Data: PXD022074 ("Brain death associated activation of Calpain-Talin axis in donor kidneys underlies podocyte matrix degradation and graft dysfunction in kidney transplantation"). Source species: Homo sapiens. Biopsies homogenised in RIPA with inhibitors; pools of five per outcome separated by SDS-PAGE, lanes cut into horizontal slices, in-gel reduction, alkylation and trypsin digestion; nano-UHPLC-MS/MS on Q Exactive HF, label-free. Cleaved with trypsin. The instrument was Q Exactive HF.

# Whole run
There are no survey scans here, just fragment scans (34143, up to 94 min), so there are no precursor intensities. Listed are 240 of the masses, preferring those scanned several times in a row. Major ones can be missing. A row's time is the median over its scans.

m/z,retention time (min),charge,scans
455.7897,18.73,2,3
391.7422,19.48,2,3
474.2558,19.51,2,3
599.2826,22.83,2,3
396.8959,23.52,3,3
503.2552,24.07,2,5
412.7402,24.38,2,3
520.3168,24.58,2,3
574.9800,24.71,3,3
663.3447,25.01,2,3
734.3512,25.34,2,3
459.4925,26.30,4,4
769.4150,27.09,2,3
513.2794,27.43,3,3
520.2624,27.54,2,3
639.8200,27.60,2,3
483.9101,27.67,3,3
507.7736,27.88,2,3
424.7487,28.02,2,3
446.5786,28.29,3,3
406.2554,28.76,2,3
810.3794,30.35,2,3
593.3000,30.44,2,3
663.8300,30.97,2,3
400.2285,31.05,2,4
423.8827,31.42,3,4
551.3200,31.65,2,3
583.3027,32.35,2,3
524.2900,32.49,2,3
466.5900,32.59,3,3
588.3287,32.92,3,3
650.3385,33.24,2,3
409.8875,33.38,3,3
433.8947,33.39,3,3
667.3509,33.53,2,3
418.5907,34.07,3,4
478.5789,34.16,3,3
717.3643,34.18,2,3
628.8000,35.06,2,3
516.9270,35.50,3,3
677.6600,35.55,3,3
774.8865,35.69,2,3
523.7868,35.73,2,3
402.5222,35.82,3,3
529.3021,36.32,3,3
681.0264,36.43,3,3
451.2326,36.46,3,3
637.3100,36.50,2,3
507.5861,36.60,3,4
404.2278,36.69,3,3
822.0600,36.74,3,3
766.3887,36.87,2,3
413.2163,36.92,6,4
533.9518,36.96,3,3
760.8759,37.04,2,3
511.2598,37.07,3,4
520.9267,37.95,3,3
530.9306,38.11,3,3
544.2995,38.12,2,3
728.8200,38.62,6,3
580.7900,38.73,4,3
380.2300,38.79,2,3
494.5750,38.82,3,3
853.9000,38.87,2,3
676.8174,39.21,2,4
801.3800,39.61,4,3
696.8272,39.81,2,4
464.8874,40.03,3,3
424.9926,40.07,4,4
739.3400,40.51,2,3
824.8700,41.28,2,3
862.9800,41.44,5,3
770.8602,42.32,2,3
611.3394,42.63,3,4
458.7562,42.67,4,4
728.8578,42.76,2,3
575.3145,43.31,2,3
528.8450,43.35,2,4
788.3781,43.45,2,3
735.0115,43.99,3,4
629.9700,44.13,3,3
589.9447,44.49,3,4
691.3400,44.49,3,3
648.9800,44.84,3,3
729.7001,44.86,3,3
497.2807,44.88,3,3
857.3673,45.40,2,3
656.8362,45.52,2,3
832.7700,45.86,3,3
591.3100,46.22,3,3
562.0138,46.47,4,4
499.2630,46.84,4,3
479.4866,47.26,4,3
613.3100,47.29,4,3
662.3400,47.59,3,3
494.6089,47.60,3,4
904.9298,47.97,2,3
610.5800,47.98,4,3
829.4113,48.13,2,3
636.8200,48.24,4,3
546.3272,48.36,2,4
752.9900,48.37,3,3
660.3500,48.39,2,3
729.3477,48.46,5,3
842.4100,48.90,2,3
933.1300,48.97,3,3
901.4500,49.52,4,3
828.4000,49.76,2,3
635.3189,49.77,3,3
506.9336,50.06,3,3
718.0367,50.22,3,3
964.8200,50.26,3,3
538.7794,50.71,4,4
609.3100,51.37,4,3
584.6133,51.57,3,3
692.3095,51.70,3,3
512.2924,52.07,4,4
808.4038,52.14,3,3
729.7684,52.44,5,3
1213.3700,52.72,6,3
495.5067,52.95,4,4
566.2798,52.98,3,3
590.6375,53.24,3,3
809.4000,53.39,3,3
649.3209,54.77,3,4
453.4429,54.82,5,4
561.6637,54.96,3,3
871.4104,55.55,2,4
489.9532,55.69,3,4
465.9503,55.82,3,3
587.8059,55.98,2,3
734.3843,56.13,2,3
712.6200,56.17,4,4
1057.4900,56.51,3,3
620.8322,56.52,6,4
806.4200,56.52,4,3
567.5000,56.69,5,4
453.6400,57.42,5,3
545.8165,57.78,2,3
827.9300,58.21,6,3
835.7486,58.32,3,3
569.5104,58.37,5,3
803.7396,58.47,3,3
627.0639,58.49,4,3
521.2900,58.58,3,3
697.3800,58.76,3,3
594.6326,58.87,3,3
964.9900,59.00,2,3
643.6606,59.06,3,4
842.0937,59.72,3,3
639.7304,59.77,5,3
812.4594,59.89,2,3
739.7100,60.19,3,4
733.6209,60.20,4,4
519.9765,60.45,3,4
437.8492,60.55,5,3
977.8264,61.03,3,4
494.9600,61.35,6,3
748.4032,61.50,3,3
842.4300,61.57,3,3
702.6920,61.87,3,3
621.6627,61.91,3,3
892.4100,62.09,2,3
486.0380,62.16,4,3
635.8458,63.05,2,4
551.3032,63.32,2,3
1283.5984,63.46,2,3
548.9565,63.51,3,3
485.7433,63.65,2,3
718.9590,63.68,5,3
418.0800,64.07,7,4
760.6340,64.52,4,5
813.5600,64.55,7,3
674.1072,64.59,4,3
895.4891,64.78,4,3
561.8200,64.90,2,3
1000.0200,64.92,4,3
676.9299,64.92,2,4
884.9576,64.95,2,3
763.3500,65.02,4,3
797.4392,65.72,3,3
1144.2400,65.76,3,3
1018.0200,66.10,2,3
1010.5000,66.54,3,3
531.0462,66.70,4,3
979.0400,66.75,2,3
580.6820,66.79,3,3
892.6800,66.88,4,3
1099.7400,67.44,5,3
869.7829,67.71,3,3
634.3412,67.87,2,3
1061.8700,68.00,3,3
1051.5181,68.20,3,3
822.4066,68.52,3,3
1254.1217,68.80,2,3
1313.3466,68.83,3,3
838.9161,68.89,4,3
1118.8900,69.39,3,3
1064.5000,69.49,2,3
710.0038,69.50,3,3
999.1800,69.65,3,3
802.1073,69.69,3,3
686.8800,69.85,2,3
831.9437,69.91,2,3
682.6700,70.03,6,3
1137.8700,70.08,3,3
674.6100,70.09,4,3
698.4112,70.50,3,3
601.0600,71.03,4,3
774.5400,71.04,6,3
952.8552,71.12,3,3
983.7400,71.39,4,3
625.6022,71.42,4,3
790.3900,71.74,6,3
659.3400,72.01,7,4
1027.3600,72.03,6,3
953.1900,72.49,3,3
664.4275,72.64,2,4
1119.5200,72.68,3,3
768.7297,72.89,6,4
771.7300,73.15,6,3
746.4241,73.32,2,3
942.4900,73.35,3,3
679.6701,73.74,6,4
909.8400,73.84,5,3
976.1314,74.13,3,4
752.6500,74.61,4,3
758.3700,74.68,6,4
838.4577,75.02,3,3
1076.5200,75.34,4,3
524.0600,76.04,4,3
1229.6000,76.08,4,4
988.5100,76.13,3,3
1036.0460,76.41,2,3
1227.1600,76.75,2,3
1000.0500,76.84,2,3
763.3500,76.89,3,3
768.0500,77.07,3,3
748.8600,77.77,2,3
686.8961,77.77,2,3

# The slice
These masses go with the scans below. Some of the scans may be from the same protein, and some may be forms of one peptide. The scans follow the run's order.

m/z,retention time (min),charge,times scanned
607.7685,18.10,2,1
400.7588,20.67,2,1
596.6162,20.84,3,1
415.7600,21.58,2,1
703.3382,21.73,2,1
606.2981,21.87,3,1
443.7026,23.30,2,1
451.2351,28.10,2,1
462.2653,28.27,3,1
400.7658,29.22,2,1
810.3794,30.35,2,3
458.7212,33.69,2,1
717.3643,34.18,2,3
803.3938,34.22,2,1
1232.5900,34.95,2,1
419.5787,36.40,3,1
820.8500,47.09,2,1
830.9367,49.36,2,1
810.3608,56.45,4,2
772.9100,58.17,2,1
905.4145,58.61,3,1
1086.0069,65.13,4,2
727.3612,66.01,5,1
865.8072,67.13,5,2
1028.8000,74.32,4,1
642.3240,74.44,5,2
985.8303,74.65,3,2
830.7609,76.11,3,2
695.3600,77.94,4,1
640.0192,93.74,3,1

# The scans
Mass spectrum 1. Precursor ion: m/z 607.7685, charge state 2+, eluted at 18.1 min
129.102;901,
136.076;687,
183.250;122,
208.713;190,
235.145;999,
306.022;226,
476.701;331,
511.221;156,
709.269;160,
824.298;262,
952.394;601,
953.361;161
Best hit: YVKDC(+57.02)NC(+57.02)QK - fairly confident, 90%
Matched peaks:
235.15	a2
129.10	y1-H2O
136.08	Imm-Y
952.39	y7
476.70	y7^2
824.30	y6
709.27	y5

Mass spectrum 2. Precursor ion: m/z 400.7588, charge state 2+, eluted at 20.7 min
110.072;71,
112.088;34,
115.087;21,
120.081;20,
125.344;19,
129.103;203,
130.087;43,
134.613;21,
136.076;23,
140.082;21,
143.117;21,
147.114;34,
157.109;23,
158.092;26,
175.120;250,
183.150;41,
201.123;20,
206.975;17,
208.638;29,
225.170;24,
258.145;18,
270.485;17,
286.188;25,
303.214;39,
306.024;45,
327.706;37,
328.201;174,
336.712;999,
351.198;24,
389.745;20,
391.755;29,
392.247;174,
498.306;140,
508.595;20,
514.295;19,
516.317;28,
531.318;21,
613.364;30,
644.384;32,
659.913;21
Best hit: KGAAGLRK - leaning, 65% or QKGAIKR - doubtful, 10% or anything else - doubtful, 25%
More than one sequence is compatible with the scan.
Matched peaks under the best match:
336.71	y7^2
129.10	y1-H2O
328.20	b4
392.25	precursor-NH3^2
498.31	b6
130.09	y1-NH3
303.21	y2
327.71	b7^2
147.11	y1
112.09	Imm-R-NH3
391.76	precursor-H2O^2
286.19	y2-NH3

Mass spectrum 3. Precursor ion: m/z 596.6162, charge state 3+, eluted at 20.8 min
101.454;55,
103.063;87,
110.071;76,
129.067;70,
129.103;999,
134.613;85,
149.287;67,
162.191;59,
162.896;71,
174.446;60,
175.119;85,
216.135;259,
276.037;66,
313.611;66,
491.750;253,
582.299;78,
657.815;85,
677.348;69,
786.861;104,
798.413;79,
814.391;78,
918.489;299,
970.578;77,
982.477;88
Best hit: SKEESSGTPAHQM(+15.99)NLR - fairly confident, 90%
Matched peaks:
918.49	y8-CH4SO
216.14	b2
491.75	y8^2
786.86	y14^2
982.48	y8
175.12	y1
657.82	y12^2
814.39	y6
110.07	Imm-H
677.35	y5

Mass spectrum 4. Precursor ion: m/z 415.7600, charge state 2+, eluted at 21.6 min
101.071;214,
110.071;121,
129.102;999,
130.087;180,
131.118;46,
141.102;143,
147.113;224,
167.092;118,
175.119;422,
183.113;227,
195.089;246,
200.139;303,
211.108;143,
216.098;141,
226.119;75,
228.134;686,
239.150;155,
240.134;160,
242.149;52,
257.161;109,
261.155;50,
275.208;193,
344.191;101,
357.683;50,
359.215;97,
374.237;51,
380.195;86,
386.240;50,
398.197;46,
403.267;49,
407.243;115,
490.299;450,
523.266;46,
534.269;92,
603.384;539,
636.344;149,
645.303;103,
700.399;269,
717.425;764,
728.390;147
Best hit: INLSQKK - confident, 99%
Matched peaks:
129.10	y1-H2O
717.43	y6
228.13	b2
603.38	y5
490.30	y4
200.14	a2
700.40	y6-NH3
147.11	y1
101.07	Imm-Q
275.21	y2
130.09	y1-NH3
211.11	b2-NH3
216.10	internal SQ
407.24	precursor-NH3^2
257.16	internal QK
344.19	internal SQK
359.22	y6^2
386.24	y3-NH3
403.27	y3

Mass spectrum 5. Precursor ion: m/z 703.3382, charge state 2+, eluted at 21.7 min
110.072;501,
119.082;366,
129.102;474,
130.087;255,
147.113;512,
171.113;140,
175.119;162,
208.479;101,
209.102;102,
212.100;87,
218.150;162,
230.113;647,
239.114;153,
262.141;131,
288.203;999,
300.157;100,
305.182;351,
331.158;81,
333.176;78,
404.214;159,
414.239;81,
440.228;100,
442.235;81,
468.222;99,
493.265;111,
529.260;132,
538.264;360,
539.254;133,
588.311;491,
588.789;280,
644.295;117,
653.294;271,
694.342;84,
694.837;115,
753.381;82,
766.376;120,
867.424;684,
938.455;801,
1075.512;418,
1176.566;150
Best hit: TQTHATLC(+57.02)STSAK - confident, 99%
Matched peaks:
938.46	y9
867.42	y8
230.11	b2
147.11	y1
110.07	Imm-H
129.10	y1-H2O
1075.51	y10
538.26	y10^2
305.18	y3
588.79	y11^2
653.29	y6
130.09	y1-NH3
218.15	y2
239.11	internal TH
1176.57	y11
539.25	b5
529.26	y10-H2O^2
766.38	y7
644.30	y12-NH3^2
694.84	precursor-NH3^2
493.27	y5
209.10	internal HA
440.23	a4
468.22	b4
212.10	b2-H2O
694.34	precursor-H2O^2
753.38	b7
331.16	b3

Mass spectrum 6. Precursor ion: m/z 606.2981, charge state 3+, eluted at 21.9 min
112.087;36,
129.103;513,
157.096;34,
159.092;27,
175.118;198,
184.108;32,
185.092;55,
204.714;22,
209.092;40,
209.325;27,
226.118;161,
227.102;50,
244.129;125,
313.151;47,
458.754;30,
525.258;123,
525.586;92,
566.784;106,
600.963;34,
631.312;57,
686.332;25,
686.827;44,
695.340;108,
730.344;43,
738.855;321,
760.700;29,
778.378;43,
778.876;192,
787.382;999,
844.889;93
Best hit: KDPSQESEENTAAVRR - confident, 99%
Matched peaks:
787.38	y14^2
738.86	y13^2
175.12	y1
778.88	y14-NH3^2
226.12	b2-H2O
244.13	b2
525.26	y14^3
695.34	y12^2
566.78	y10^2
844.89	y15^2
631.31	y11^2
185.09	internal PS
227.10	b2-NH3
313.15	internal PSQ
686.83	y12-NH3^2
730.34	y13-NH3^2
778.38	y14-H2O^2
112.09	Imm-R-NH3
157.10	internal PS-CO
458.75	y8^2
686.33	y12-H2O^2

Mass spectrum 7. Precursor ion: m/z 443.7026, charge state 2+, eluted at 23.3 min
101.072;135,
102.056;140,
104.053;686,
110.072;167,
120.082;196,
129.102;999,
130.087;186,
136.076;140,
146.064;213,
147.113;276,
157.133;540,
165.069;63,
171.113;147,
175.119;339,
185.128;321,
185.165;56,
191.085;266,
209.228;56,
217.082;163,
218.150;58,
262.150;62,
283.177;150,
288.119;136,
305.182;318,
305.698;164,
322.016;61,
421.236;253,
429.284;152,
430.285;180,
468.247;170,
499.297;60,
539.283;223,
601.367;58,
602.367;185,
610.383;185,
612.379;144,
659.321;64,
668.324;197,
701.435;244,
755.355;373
Best hit: MSEAYSAK - confident, 99%
Matched peaks:
129.10	y1-H2O
104.05	Imm-M
755.36	y7
305.18	y3
147.11	y1
191.09	a2
539.28	y5
668.32	y6
130.09	y1-NH3
468.25	y4
102.06	Imm-E
136.08	Imm-Y
288.12	internal SEA
218.15	y2

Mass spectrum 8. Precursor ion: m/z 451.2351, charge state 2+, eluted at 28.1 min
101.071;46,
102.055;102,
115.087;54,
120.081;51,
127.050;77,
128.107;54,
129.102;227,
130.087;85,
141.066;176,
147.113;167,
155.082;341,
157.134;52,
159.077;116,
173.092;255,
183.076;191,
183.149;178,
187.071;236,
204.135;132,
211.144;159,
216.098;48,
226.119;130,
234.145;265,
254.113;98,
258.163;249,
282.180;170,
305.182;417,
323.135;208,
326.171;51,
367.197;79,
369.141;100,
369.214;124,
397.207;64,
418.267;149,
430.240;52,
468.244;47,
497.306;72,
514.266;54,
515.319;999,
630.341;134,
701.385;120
Best hit: EAADPLASK - confident, 99%
Matched peaks:
515.32	y5
305.18	y3
234.15	y2
173.09	a2
258.16	y5^2
187.07	internal AD
129.10	y1-H2O
183.08	b2-H2O
183.15	internal PL-CO
141.07	internal AS-H2O
282.18	internal PLA
147.11	y1
211.14	internal PL
418.27	y4
630.34	y6
369.21	internal PLAS
701.39	y7
159.08	internal AS
102.06	a1
369.14	b4-H2O
254.11	b3-H2O
130.09	y1-NH3
497.31	y5-H2O
397.21	internal ADPL
326.17	internal DPL

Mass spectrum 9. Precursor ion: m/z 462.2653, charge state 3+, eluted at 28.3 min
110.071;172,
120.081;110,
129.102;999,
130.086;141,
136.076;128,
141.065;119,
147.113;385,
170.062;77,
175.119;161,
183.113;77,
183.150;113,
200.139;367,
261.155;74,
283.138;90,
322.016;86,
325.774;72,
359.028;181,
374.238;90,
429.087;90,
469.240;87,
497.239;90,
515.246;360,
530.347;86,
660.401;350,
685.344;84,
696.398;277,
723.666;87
Best hit: KEAADPLASKLNK - fairly confident, 90%
Matched peaks:
129.10	y1-H2O
147.11	y1
515.25	b5
660.40	y6
130.09	y1-NH3
374.24	y3
497.24	b5-H2O
261.16	y2

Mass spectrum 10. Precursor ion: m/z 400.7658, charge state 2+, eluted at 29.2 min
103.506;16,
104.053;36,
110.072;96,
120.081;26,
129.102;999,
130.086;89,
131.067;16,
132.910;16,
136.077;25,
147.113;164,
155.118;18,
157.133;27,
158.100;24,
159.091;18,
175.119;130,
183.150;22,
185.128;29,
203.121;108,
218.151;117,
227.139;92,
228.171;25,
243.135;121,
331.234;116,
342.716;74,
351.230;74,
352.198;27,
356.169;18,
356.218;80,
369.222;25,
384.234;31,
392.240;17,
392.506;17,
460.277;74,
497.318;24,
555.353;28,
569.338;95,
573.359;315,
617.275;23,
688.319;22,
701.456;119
Best hit: VKLELAK - fairly confident, 90%
Matched peaks:
129.10	y1-H2O
573.36	y5
147.11	y1
701.46	y6
218.15	y2
331.23	y3
227.14	b4-NH3^2
130.09	y1-NH3
356.22	internal LEL
342.72	y6-NH3^2
351.23	y6^2
460.28	y4
555.35	y5-H2O
228.17	b2

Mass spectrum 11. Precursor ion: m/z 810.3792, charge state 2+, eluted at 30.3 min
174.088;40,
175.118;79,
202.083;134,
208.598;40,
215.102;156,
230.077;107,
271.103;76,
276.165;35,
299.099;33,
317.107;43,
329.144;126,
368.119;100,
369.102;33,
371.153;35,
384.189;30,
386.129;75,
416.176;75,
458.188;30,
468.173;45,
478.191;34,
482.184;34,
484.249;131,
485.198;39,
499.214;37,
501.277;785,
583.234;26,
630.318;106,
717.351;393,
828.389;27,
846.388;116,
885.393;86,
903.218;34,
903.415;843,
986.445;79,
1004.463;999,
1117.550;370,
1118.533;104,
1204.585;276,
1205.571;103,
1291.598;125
Best hit: VDNSSLTGESEPQTR - confident, 99%
Matched peaks:
1004.46	y9
903.42	b9
501.28	y4
1117.55	y10
1204.59	y11
215.10	b2
202.08	internal NS
484.25	y4-NH3
329.14	b3
1291.60	y12
846.39	y7
230.08	internal DN
630.32	y5
885.39	b9-H2O
175.12	y1
986.45	y9-H2O
416.18	b4
317.11	internal DNS
174.09	internal NS-CO
485.20	b5-H2O
276.17	y2
299.10	internal DNS-H2O
828.39	y7-H2O

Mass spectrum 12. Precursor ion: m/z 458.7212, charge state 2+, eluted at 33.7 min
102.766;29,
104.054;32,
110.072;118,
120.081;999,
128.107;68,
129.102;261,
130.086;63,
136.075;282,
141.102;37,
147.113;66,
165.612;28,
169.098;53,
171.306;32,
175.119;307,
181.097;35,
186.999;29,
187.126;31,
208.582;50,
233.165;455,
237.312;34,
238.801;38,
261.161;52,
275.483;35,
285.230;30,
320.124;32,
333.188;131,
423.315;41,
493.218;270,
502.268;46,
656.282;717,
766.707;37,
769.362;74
Best hit: FLYC(+57.02)SAR - confident, 99%
Matched peaks:
120.08	Imm-F
656.28	y5
233.17	a2
175.12	y1
136.08	Imm-Y
493.22	y4
333.19	y3
769.36	y6
261.16	b2

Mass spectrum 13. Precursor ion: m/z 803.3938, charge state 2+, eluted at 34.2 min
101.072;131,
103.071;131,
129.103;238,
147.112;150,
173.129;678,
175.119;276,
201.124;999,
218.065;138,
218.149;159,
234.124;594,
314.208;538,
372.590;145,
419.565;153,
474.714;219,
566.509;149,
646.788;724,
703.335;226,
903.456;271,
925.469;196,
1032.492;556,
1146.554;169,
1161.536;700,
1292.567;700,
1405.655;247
Best hit: SLIMEENKEEVER - confident, 99%
Matched peaks:
201.12	b2
646.79	y10^2
1161.54	y9
1292.57	y10
173.13	a2
1032.49	y8
314.21	b3
175.12	y1
903.46	y7
1405.66	y11
703.34	b6

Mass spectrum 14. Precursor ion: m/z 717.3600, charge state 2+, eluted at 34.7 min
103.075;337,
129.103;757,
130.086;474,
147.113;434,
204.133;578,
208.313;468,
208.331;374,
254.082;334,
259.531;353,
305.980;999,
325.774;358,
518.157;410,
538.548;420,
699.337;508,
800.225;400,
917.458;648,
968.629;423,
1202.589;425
Best hit: unidentified

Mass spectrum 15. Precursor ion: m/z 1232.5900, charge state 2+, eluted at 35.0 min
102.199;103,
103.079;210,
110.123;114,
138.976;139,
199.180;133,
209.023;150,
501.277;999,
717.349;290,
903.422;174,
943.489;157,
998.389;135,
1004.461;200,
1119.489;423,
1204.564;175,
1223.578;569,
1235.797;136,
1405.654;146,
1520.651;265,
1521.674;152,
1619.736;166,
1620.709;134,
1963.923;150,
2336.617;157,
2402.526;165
Compared with scan 11, this peptide measures about 844.42 Da heavier. The peaks in common include scan 11's y4, y9 and y11.
Best hit: IISAN(+0.98)GC(+57.02)KVDNSSLTGESEPQTR - leaning, 65% or IISANGC(+57.02)KVDNSSLTGESEPQTR selected as M+1 - doubtful, 20% or anything else - doubtful, 15%
Matched peaks under the best match:
501.28	y4
1223.58	precursor-H2O^2
1119.49	y21^2
717.35	y6
1004.46	y9
1204.56	y11
903.42	y8
1619.74	y15
1963.92	b19
1405.65	y13
199.18	a2

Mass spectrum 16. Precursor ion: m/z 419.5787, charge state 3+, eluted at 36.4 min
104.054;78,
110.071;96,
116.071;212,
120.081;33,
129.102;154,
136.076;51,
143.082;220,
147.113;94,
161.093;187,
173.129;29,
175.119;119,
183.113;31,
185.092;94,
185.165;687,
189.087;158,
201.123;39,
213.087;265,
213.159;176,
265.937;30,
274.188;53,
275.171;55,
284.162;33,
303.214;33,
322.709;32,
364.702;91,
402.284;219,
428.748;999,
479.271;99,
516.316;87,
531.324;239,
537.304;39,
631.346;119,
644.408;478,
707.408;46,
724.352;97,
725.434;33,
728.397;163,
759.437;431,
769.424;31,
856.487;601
Best hit: VLSTPDLEVRK - confident, 99%
Matched peaks:
428.75	y7^2
185.17	a2
856.49	y7
644.41	y5
759.44	y6
213.09	internal PD
531.32	y4
402.28	y3
161.09	internal ST-CO
213.16	b2
189.09	internal ST
129.10	y1-H2O
479.27	y8^2
185.09	internal PD-CO
147.11	y1
201.12	internal LS
303.21	y2
322.71	y5^2
183.11	internal LS-H2O
173.13	internal LS-CO

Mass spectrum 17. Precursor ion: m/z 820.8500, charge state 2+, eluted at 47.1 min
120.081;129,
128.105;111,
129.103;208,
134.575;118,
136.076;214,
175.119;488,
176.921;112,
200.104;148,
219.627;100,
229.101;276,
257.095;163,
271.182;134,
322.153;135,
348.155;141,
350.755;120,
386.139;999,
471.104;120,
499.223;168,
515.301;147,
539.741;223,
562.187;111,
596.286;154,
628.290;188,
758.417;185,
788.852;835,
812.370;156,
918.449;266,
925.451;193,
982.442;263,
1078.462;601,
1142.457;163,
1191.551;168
Best hit: C(+39.99)IELC(+57.02)C(+57.02)GSVKEM(+15.99)R - leaning, 75% or anything else - doubtful, 25%
Matched peaks:
386.14	b3
788.85	precursor-CH4SO^2
175.12	y1
229.10	a2
918.45	y8-CH4SO
982.44	y8
628.29	y10^2
758.42	y7-CH4SO
499.22	b4
1142.46	y9
257.10	b2
596.29	y10-CH4SO^2
322.15	y2

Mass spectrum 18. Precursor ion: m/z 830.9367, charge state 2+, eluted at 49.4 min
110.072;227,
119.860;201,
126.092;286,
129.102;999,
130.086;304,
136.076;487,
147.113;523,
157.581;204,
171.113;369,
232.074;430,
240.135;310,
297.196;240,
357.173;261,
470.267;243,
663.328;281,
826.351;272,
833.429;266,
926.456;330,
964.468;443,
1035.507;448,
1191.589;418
Best hit: (+42.01)-KADIGVAMGIAGSDVSK - leaning, 80% or anything else - doubtful, 20%
Matched peaks:
129.10	y1-H2O
147.11	y1
1035.51	y11
964.47	y10
1191.59	y13
171.11	b1
130.09	y1-NH3
663.33	y7
833.43	y9
357.17	b3
470.27	b4

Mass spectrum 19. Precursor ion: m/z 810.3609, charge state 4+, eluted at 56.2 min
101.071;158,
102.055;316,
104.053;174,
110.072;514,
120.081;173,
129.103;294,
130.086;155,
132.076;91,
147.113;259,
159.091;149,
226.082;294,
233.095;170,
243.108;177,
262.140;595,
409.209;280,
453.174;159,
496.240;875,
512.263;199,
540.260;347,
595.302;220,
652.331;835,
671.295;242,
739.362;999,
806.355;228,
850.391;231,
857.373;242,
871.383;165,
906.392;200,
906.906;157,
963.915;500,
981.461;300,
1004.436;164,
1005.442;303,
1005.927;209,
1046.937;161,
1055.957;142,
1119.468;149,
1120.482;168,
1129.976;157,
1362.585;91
Best hit: MTVAHMWFDNQIHEADTTENQSGVSFDK - confident, 99%
Matched peaks:
739.36	y7
496.24	y4
652.33	y6
262.14	y2
110.07	Imm-H
963.92	b16^2
540.26	b5
102.06	Imm-E
1005.44	b17-H2O^2
981.46	y9
129.10	y1-H2O
409.21	y3
147.11	y1
671.30	b6
857.37	b7
850.39	y8-NH3
806.36	b13^2
595.30	y5
1005.93	b17-NH3^2
906.39	b15^2
512.26	a5
243.11	internal NQ
104.05	Imm-M
120.08	Imm-F
233.10	b2
1120.48	b19-H2O^2
1004.44	b8
453.17	internal HEAD
101.07	Imm-Q
130.09	y1-NH3
1119.47	b9
159.09	Imm-W
1055.96	b18-H2O^2

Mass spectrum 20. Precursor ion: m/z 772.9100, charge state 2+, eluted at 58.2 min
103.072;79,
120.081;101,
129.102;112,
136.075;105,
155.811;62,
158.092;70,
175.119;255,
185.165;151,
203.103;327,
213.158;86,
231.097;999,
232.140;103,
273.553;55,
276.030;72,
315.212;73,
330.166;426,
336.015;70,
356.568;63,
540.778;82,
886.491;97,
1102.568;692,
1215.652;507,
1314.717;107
Best hit: TEVLSEDLLQIER - fairly confident, 90%
Matched peaks:
231.10	b2
1102.57	y9
1215.65	y10
330.17	b3
203.10	a2
175.12	y1
185.17	internal VL-CO
1314.72	y11
886.49	y7
213.16	internal VL
158.09	y1-NH3

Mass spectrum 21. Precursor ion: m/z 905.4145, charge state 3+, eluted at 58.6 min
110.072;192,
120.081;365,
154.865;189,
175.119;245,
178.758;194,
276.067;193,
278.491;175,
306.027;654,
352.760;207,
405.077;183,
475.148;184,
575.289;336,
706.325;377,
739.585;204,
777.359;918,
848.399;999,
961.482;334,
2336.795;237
Best hit: NEM(+15.99)NC(+57.02)KEDQFQLSLLAAMGNTQR - fairly confident, 90%
Matched peaks:
848.40	y8
777.36	y7
706.33	y6
120.08	Imm-F
575.29	y5
961.48	y9
175.12	y1

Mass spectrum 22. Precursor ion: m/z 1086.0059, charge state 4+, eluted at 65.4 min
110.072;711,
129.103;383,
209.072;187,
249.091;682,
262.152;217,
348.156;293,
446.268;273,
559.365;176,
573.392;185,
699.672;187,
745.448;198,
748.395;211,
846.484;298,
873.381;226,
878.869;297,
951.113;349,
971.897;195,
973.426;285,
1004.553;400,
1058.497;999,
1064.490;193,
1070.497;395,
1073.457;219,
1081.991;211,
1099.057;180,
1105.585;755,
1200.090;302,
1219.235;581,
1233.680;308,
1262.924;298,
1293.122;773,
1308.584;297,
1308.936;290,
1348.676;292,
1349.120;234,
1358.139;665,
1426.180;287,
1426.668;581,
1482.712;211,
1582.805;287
Best hit: M(+15.99)TVAHMWFDNQIHEADTTENQSGVSFDKTSATWLALSR - fairly confident, 85% or anything else - doubtful, 15%
Matched peaks:
1293.12	y24^2
1105.59	y10
110.07	Imm-H
249.09	b2
1004.55	y9
951.11	y26^3
1233.68	y11
1200.09	y22^2
846.48	y7
878.87	b14^2
348.16	b3
1426.18	y26^2
1582.81	y14
446.27	y4
1349.12	y25-NH3^2
873.38	b7
262.15	y2
1482.71	y27^2
748.40	y13^2
745.45	y6
971.90	b16^2
1099.06	y20^2
559.37	y5

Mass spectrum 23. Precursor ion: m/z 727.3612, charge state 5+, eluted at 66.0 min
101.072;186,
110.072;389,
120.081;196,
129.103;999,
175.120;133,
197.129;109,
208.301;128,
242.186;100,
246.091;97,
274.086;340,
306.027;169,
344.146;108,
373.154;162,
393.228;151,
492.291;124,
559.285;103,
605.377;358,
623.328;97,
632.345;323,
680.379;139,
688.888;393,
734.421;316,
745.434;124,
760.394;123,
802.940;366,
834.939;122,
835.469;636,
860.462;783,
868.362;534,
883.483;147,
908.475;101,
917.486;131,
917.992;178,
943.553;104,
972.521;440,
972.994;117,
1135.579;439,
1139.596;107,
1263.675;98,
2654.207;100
Best hit: (+42.01)-AC(+57.02)VVHGSDLKDMTSEQLDDILKYHTEIVFAR - fairly confident, 90%
Matched peaks:
860.46	y14^2
835.47	y7
868.36	b8
972.52	y8
1135.58	y9
688.89	y11^2
110.07	Imm-H
802.94	y13^2
605.38	y5
274.09	b2
632.35	y10^2
734.42	y6
120.08	Imm-F
101.07	Imm-Q
373.15	b3
393.23	y3
680.38	y11-NH3^2
175.12	y1
492.29	y4
745.43	y12^2
344.15	internal LDD
1139.60	y19^2
559.29	y9-H2O^2
908.48	y15-NH3^2
242.19	internal LK
1263.68	y10
246.09	a2

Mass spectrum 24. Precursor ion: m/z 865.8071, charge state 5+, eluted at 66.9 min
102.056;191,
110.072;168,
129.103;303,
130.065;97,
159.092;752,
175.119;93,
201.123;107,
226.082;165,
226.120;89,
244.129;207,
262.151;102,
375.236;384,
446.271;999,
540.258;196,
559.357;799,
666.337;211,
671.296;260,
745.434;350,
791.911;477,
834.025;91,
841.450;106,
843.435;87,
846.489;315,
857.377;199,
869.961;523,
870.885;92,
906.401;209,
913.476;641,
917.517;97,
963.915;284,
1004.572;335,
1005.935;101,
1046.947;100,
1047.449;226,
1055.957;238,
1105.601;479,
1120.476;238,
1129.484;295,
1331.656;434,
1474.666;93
Compared with scan 22, this peptide measures about 16.00 Da lighter. Shared peaks include that scan's y2, y4, y5, y6, y7 and y10. Moved by the same mass, divided by the ion's charge: scan 22's b7 to 857.38, b14^2 to 870.89, b16^2 to 963.92.
Best hit: MTVAHMWFDNQIHEADTTENQSGVSFDKTSATWLALSR - confident, 99%
Matched peaks:
446.27	y4
559.36	y5
159.09	Imm-W
913.48	y17^2
869.96	y16^2
1105.60	y10
791.91	y14^2
375.24	y3
745.43	y6
846.49	y7
1129.48	b19^2
963.92	b16^2
671.30	b6
1120.48	b19-H2O^2
1055.96	b18-H2O^2
906.40	b15^2
244.13	internal DK
857.38	b7
540.26	b5
102.06	Imm-E
110.07	Imm-H
201.12	internal TV
841.45	y15^2
262.15	y2
1005.94	b17-NH3^2
917.52	y8
1474.67	b12
175.12	y1
870.89	b14^2
834.03	b21^3

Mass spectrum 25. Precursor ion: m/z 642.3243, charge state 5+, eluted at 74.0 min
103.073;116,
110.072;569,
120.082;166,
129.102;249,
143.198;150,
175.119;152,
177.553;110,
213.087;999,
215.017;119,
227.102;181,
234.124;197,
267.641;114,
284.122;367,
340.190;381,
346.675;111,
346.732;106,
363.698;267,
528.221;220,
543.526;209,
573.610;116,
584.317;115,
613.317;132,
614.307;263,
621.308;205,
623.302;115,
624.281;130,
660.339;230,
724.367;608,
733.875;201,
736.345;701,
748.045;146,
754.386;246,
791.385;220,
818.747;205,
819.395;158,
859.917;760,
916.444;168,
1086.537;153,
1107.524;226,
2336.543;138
Best hit: NFEHLIPDAPELIHDFLVNEKDASC(+57.02)KR - confident, 99%
Matched peaks:
213.09	internal PD
859.92	y14^2
736.35	y6
724.37	y18^3
110.07	Imm-H
284.12	internal PDA
754.39	b6
660.34	y11^2
1107.52	y9
791.39	y13^2
528.22	b4
621.31	y5
818.75	y21^3
733.88	y12^2
234.12	a2
227.10	internal PE
916.44	y15^2
120.08	Imm-F
175.12	y1
748.05	y19^3
624.28	b5-NH3
573.61	y14^3
623.30	b5-H2O

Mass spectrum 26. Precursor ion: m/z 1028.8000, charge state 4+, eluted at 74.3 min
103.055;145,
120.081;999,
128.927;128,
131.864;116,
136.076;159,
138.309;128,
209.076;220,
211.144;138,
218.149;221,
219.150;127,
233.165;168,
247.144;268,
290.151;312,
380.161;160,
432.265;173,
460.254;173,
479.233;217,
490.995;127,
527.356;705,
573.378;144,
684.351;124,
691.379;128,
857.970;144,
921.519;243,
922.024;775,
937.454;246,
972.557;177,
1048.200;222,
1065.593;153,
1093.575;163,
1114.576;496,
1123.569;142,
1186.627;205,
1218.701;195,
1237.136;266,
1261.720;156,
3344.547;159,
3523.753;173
Best hit: AAFIGIGLPEPNKDAIFQGLTQDQGFYTSKDFLPLVAK selected as M+2 - tentative, 50% or AAFIGIGLPEPN(+0.98)KDAIFQGLTQDQGFYTSKDFLPLVAK selected as M+1 - doubtful, 5% or anything else - tentative, 45%
The extra dalton could be deamidation or an isotope peak.
Matched peaks under the best match:
120.08	Imm-F
527.36	y5
1114.58	y20^2
290.15	b3
218.15	y2
1218.70	y11
460.25	b5
136.08	Imm-Y
691.38	y12^2

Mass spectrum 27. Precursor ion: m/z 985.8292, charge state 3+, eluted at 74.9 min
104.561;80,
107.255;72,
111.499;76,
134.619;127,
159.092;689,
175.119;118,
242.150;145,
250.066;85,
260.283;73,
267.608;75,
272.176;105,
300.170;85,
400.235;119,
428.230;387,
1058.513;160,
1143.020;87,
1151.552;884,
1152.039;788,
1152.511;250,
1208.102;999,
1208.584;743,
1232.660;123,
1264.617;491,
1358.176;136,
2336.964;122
Best hit: GALWILGEYC(+57.02)STKEDIQSVMTEIRR - fairly confident, 90%
Matched peaks:
1208.10	y20^2
1151.55	y19^2
159.09	Imm-W
1264.62	y21^2
428.23	b4
1058.51	y17^2
242.15	b3
1232.66	y10
400.24	a4
175.12	y1
272.18	internal LW-CO
1143.02	y19-NH3^2
300.17	internal LW

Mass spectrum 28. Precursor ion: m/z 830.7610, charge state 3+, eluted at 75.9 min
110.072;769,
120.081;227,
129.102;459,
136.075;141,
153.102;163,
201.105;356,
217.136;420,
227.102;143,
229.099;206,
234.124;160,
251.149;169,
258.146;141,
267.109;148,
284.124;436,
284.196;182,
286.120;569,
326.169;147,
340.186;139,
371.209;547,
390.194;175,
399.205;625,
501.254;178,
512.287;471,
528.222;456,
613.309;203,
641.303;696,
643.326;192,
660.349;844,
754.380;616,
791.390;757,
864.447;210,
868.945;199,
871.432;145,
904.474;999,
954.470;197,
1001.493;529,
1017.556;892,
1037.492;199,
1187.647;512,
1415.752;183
Compared with scan 25, the neutral mass is about 717.32 Da lighter. The peaks in common include that scan's b4 and b6. Moved by the same mass, divided by the ion's charge: scan 25's y9 to 390.19 (y3 here), y14^2 to 501.25 (y8^2 here).
Best hit: NFEHLIPDAPELIHDFLVNEK - fairly confident, 90%
Matched peaks:
110.07	Imm-H
641.30	b5
754.38	b6
1001.49	y8
129.10	y1-H2O
528.22	b4
284.12	internal PDA
120.08	Imm-F
864.45	y7
613.31	a5
868.95	y15^2
1037.49	b9
501.25	y8^2
390.19	y3
234.12	a2
326.17	internal IPD
871.43	b15^2
258.15	y2-H2O
340.19	internal PEL

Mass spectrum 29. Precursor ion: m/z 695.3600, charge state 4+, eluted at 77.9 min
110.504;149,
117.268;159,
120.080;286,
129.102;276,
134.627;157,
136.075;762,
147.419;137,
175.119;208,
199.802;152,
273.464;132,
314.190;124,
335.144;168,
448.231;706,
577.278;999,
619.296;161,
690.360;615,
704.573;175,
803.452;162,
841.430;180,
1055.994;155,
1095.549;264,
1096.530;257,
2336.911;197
Best hit: IDFKDVTYLTEEKVYEILELC(+57.02)R selected as M+2 - fairly confident, 90%
Matched peaks:
577.28	y4
136.08	Imm-Y
448.23	y3
690.36	y5
120.08	Imm-F
1095.55	y8
175.12	y1
841.43	b14^2
335.14	y2
803.45	y6

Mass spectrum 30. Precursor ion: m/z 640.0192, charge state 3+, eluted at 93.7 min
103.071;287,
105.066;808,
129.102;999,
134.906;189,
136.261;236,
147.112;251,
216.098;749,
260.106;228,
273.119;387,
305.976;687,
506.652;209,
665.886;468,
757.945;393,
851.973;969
Best hit: SQGMALSLGDKINLSQKK - fairly confident, 90%
Matched peaks:
129.10	y1-H2O
851.97	y16^2
216.10	b2
665.89	y12^2
757.95	y14^2
273.12	b3
147.11	y1
260.11	internal GMA

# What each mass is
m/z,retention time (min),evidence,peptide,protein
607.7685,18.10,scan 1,YVKDC(+57.02)NC(+57.02)QK,MMRN2
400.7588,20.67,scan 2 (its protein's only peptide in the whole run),KGAAGLRK (uncertain),"RNF113B, if the peptide is right (rests on one peptide)"
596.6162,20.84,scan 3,SKEESSGTPAHQM(+15.99)NLR,FERMT2
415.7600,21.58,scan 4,INLSQKK,COPB1
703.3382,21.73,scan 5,TQTHATLC(+57.02)STSAK,DPYD
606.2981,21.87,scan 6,KDPSQESEENTAAVRR,SLC13A3
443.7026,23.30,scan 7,MSEAYSAK,DPYD
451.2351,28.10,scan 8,EAADPLASK,COPB1
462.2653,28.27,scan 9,KEAADPLASKLNK,COPB1
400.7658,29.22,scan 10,VKLELAK,-
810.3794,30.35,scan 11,VDNSSLTGESEPQTR,ATP1A1 (or a close relative)
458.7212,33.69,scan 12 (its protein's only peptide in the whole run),FLYC(+57.02)SAR,LPIN1 (or a close relative) (rests on one peptide)
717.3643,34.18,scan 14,no label,-
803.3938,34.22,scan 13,SLIMEENKEEVER,MMRN2
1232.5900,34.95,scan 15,IISAN(+0.98)GC(+57.02)KVDNSSLTGESEPQTR (modification uncertain),ATP1A1
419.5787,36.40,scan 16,VLSTPDLEVRK,COPB1
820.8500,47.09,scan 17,C(+39.99)IELC(+57.02)C(+57.02)GSVKEM(+15.99)R (uncertain),"ATP1A1, if the peptide is right"
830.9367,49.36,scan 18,(+42.01)-KADIGVAMGIAGSDVSK (uncertain),"ATP1A1 (or a close relative), if the peptide is right"
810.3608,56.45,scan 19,MTVAHMWFDNQIHEADTTENQSGVSFDK,ATP1A1
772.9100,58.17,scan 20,TEVLSEDLLQIER,ARHGAP17
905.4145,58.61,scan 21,NEM(+15.99)NC(+57.02)KEDQFQLSLLAAMGNTQR,COPB1
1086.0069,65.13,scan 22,M(+15.99)TVAHMWFDNQIHEADTTENQSGVSFDKTSATWLALSR,ATP1A1
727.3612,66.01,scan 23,(+42.01)-AC(+57.02)VVHGSDLKDMTSEQLDDILKYHTEIVFAR,ATP1A1
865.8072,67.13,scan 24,MTVAHMWFDNQIHEADTTENQSGVSFDKTSATWLALSR,ATP1A1
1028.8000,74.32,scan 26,AAFIGIGLPEPNKDAIFQGLTQDQGFYTSKDFLPLVAK selected as M+2 (uncertain),"DPYD, if the peptide is right"
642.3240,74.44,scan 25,NFEHLIPDAPELIHDFLVNEKDASC(+57.02)KR,COPB1
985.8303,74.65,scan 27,GALWILGEYC(+57.02)STKEDIQSVMTEIRR,COPB1
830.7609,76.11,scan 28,NFEHLIPDAPELIHDFLVNEK,COPB1
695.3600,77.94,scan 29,IDFKDVTYLTEEKVYEILELC(+57.02)R selected as M+2,UBE3A
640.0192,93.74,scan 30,SQGMALSLGDKINLSQKK,COPB1

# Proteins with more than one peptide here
- Scans 1 and 13: 2 peptides of Multimerin-2 (MMRN2, Q9H8L6). These scans cover residues 454-466 and 488-496 of its 949 residues.
- Scans 4, 8, 9, 16, 21, 25, 27, 28 and 30: 9 peptides of Coatomer subunit beta (COPB1, P53618). These scans cover residues 165-191, 328-338, 457-481, 680-715 and 933-950 of its 953 residues.
- Scans 5 and 7: 2 peptides of Dihydropyrimidine dehydrogenase [NADP(+)] (DPYD, Q12882). These scans cover residues 22-34 and 182-189 of its 1025 residues. Scan 26 may belong here too.
- Scans 11, 15, 19, 22, 23 and 24: 5 peptides of Sodium/potassium-transporting ATPase subunit alpha-1 (ATP1A1, P05023). These scans cover residues 205-227, 386-423 and 662-692 of its 1023 residues. 1 of the peptides could also come from a close relative. Scans 17 and 18 may belong here too.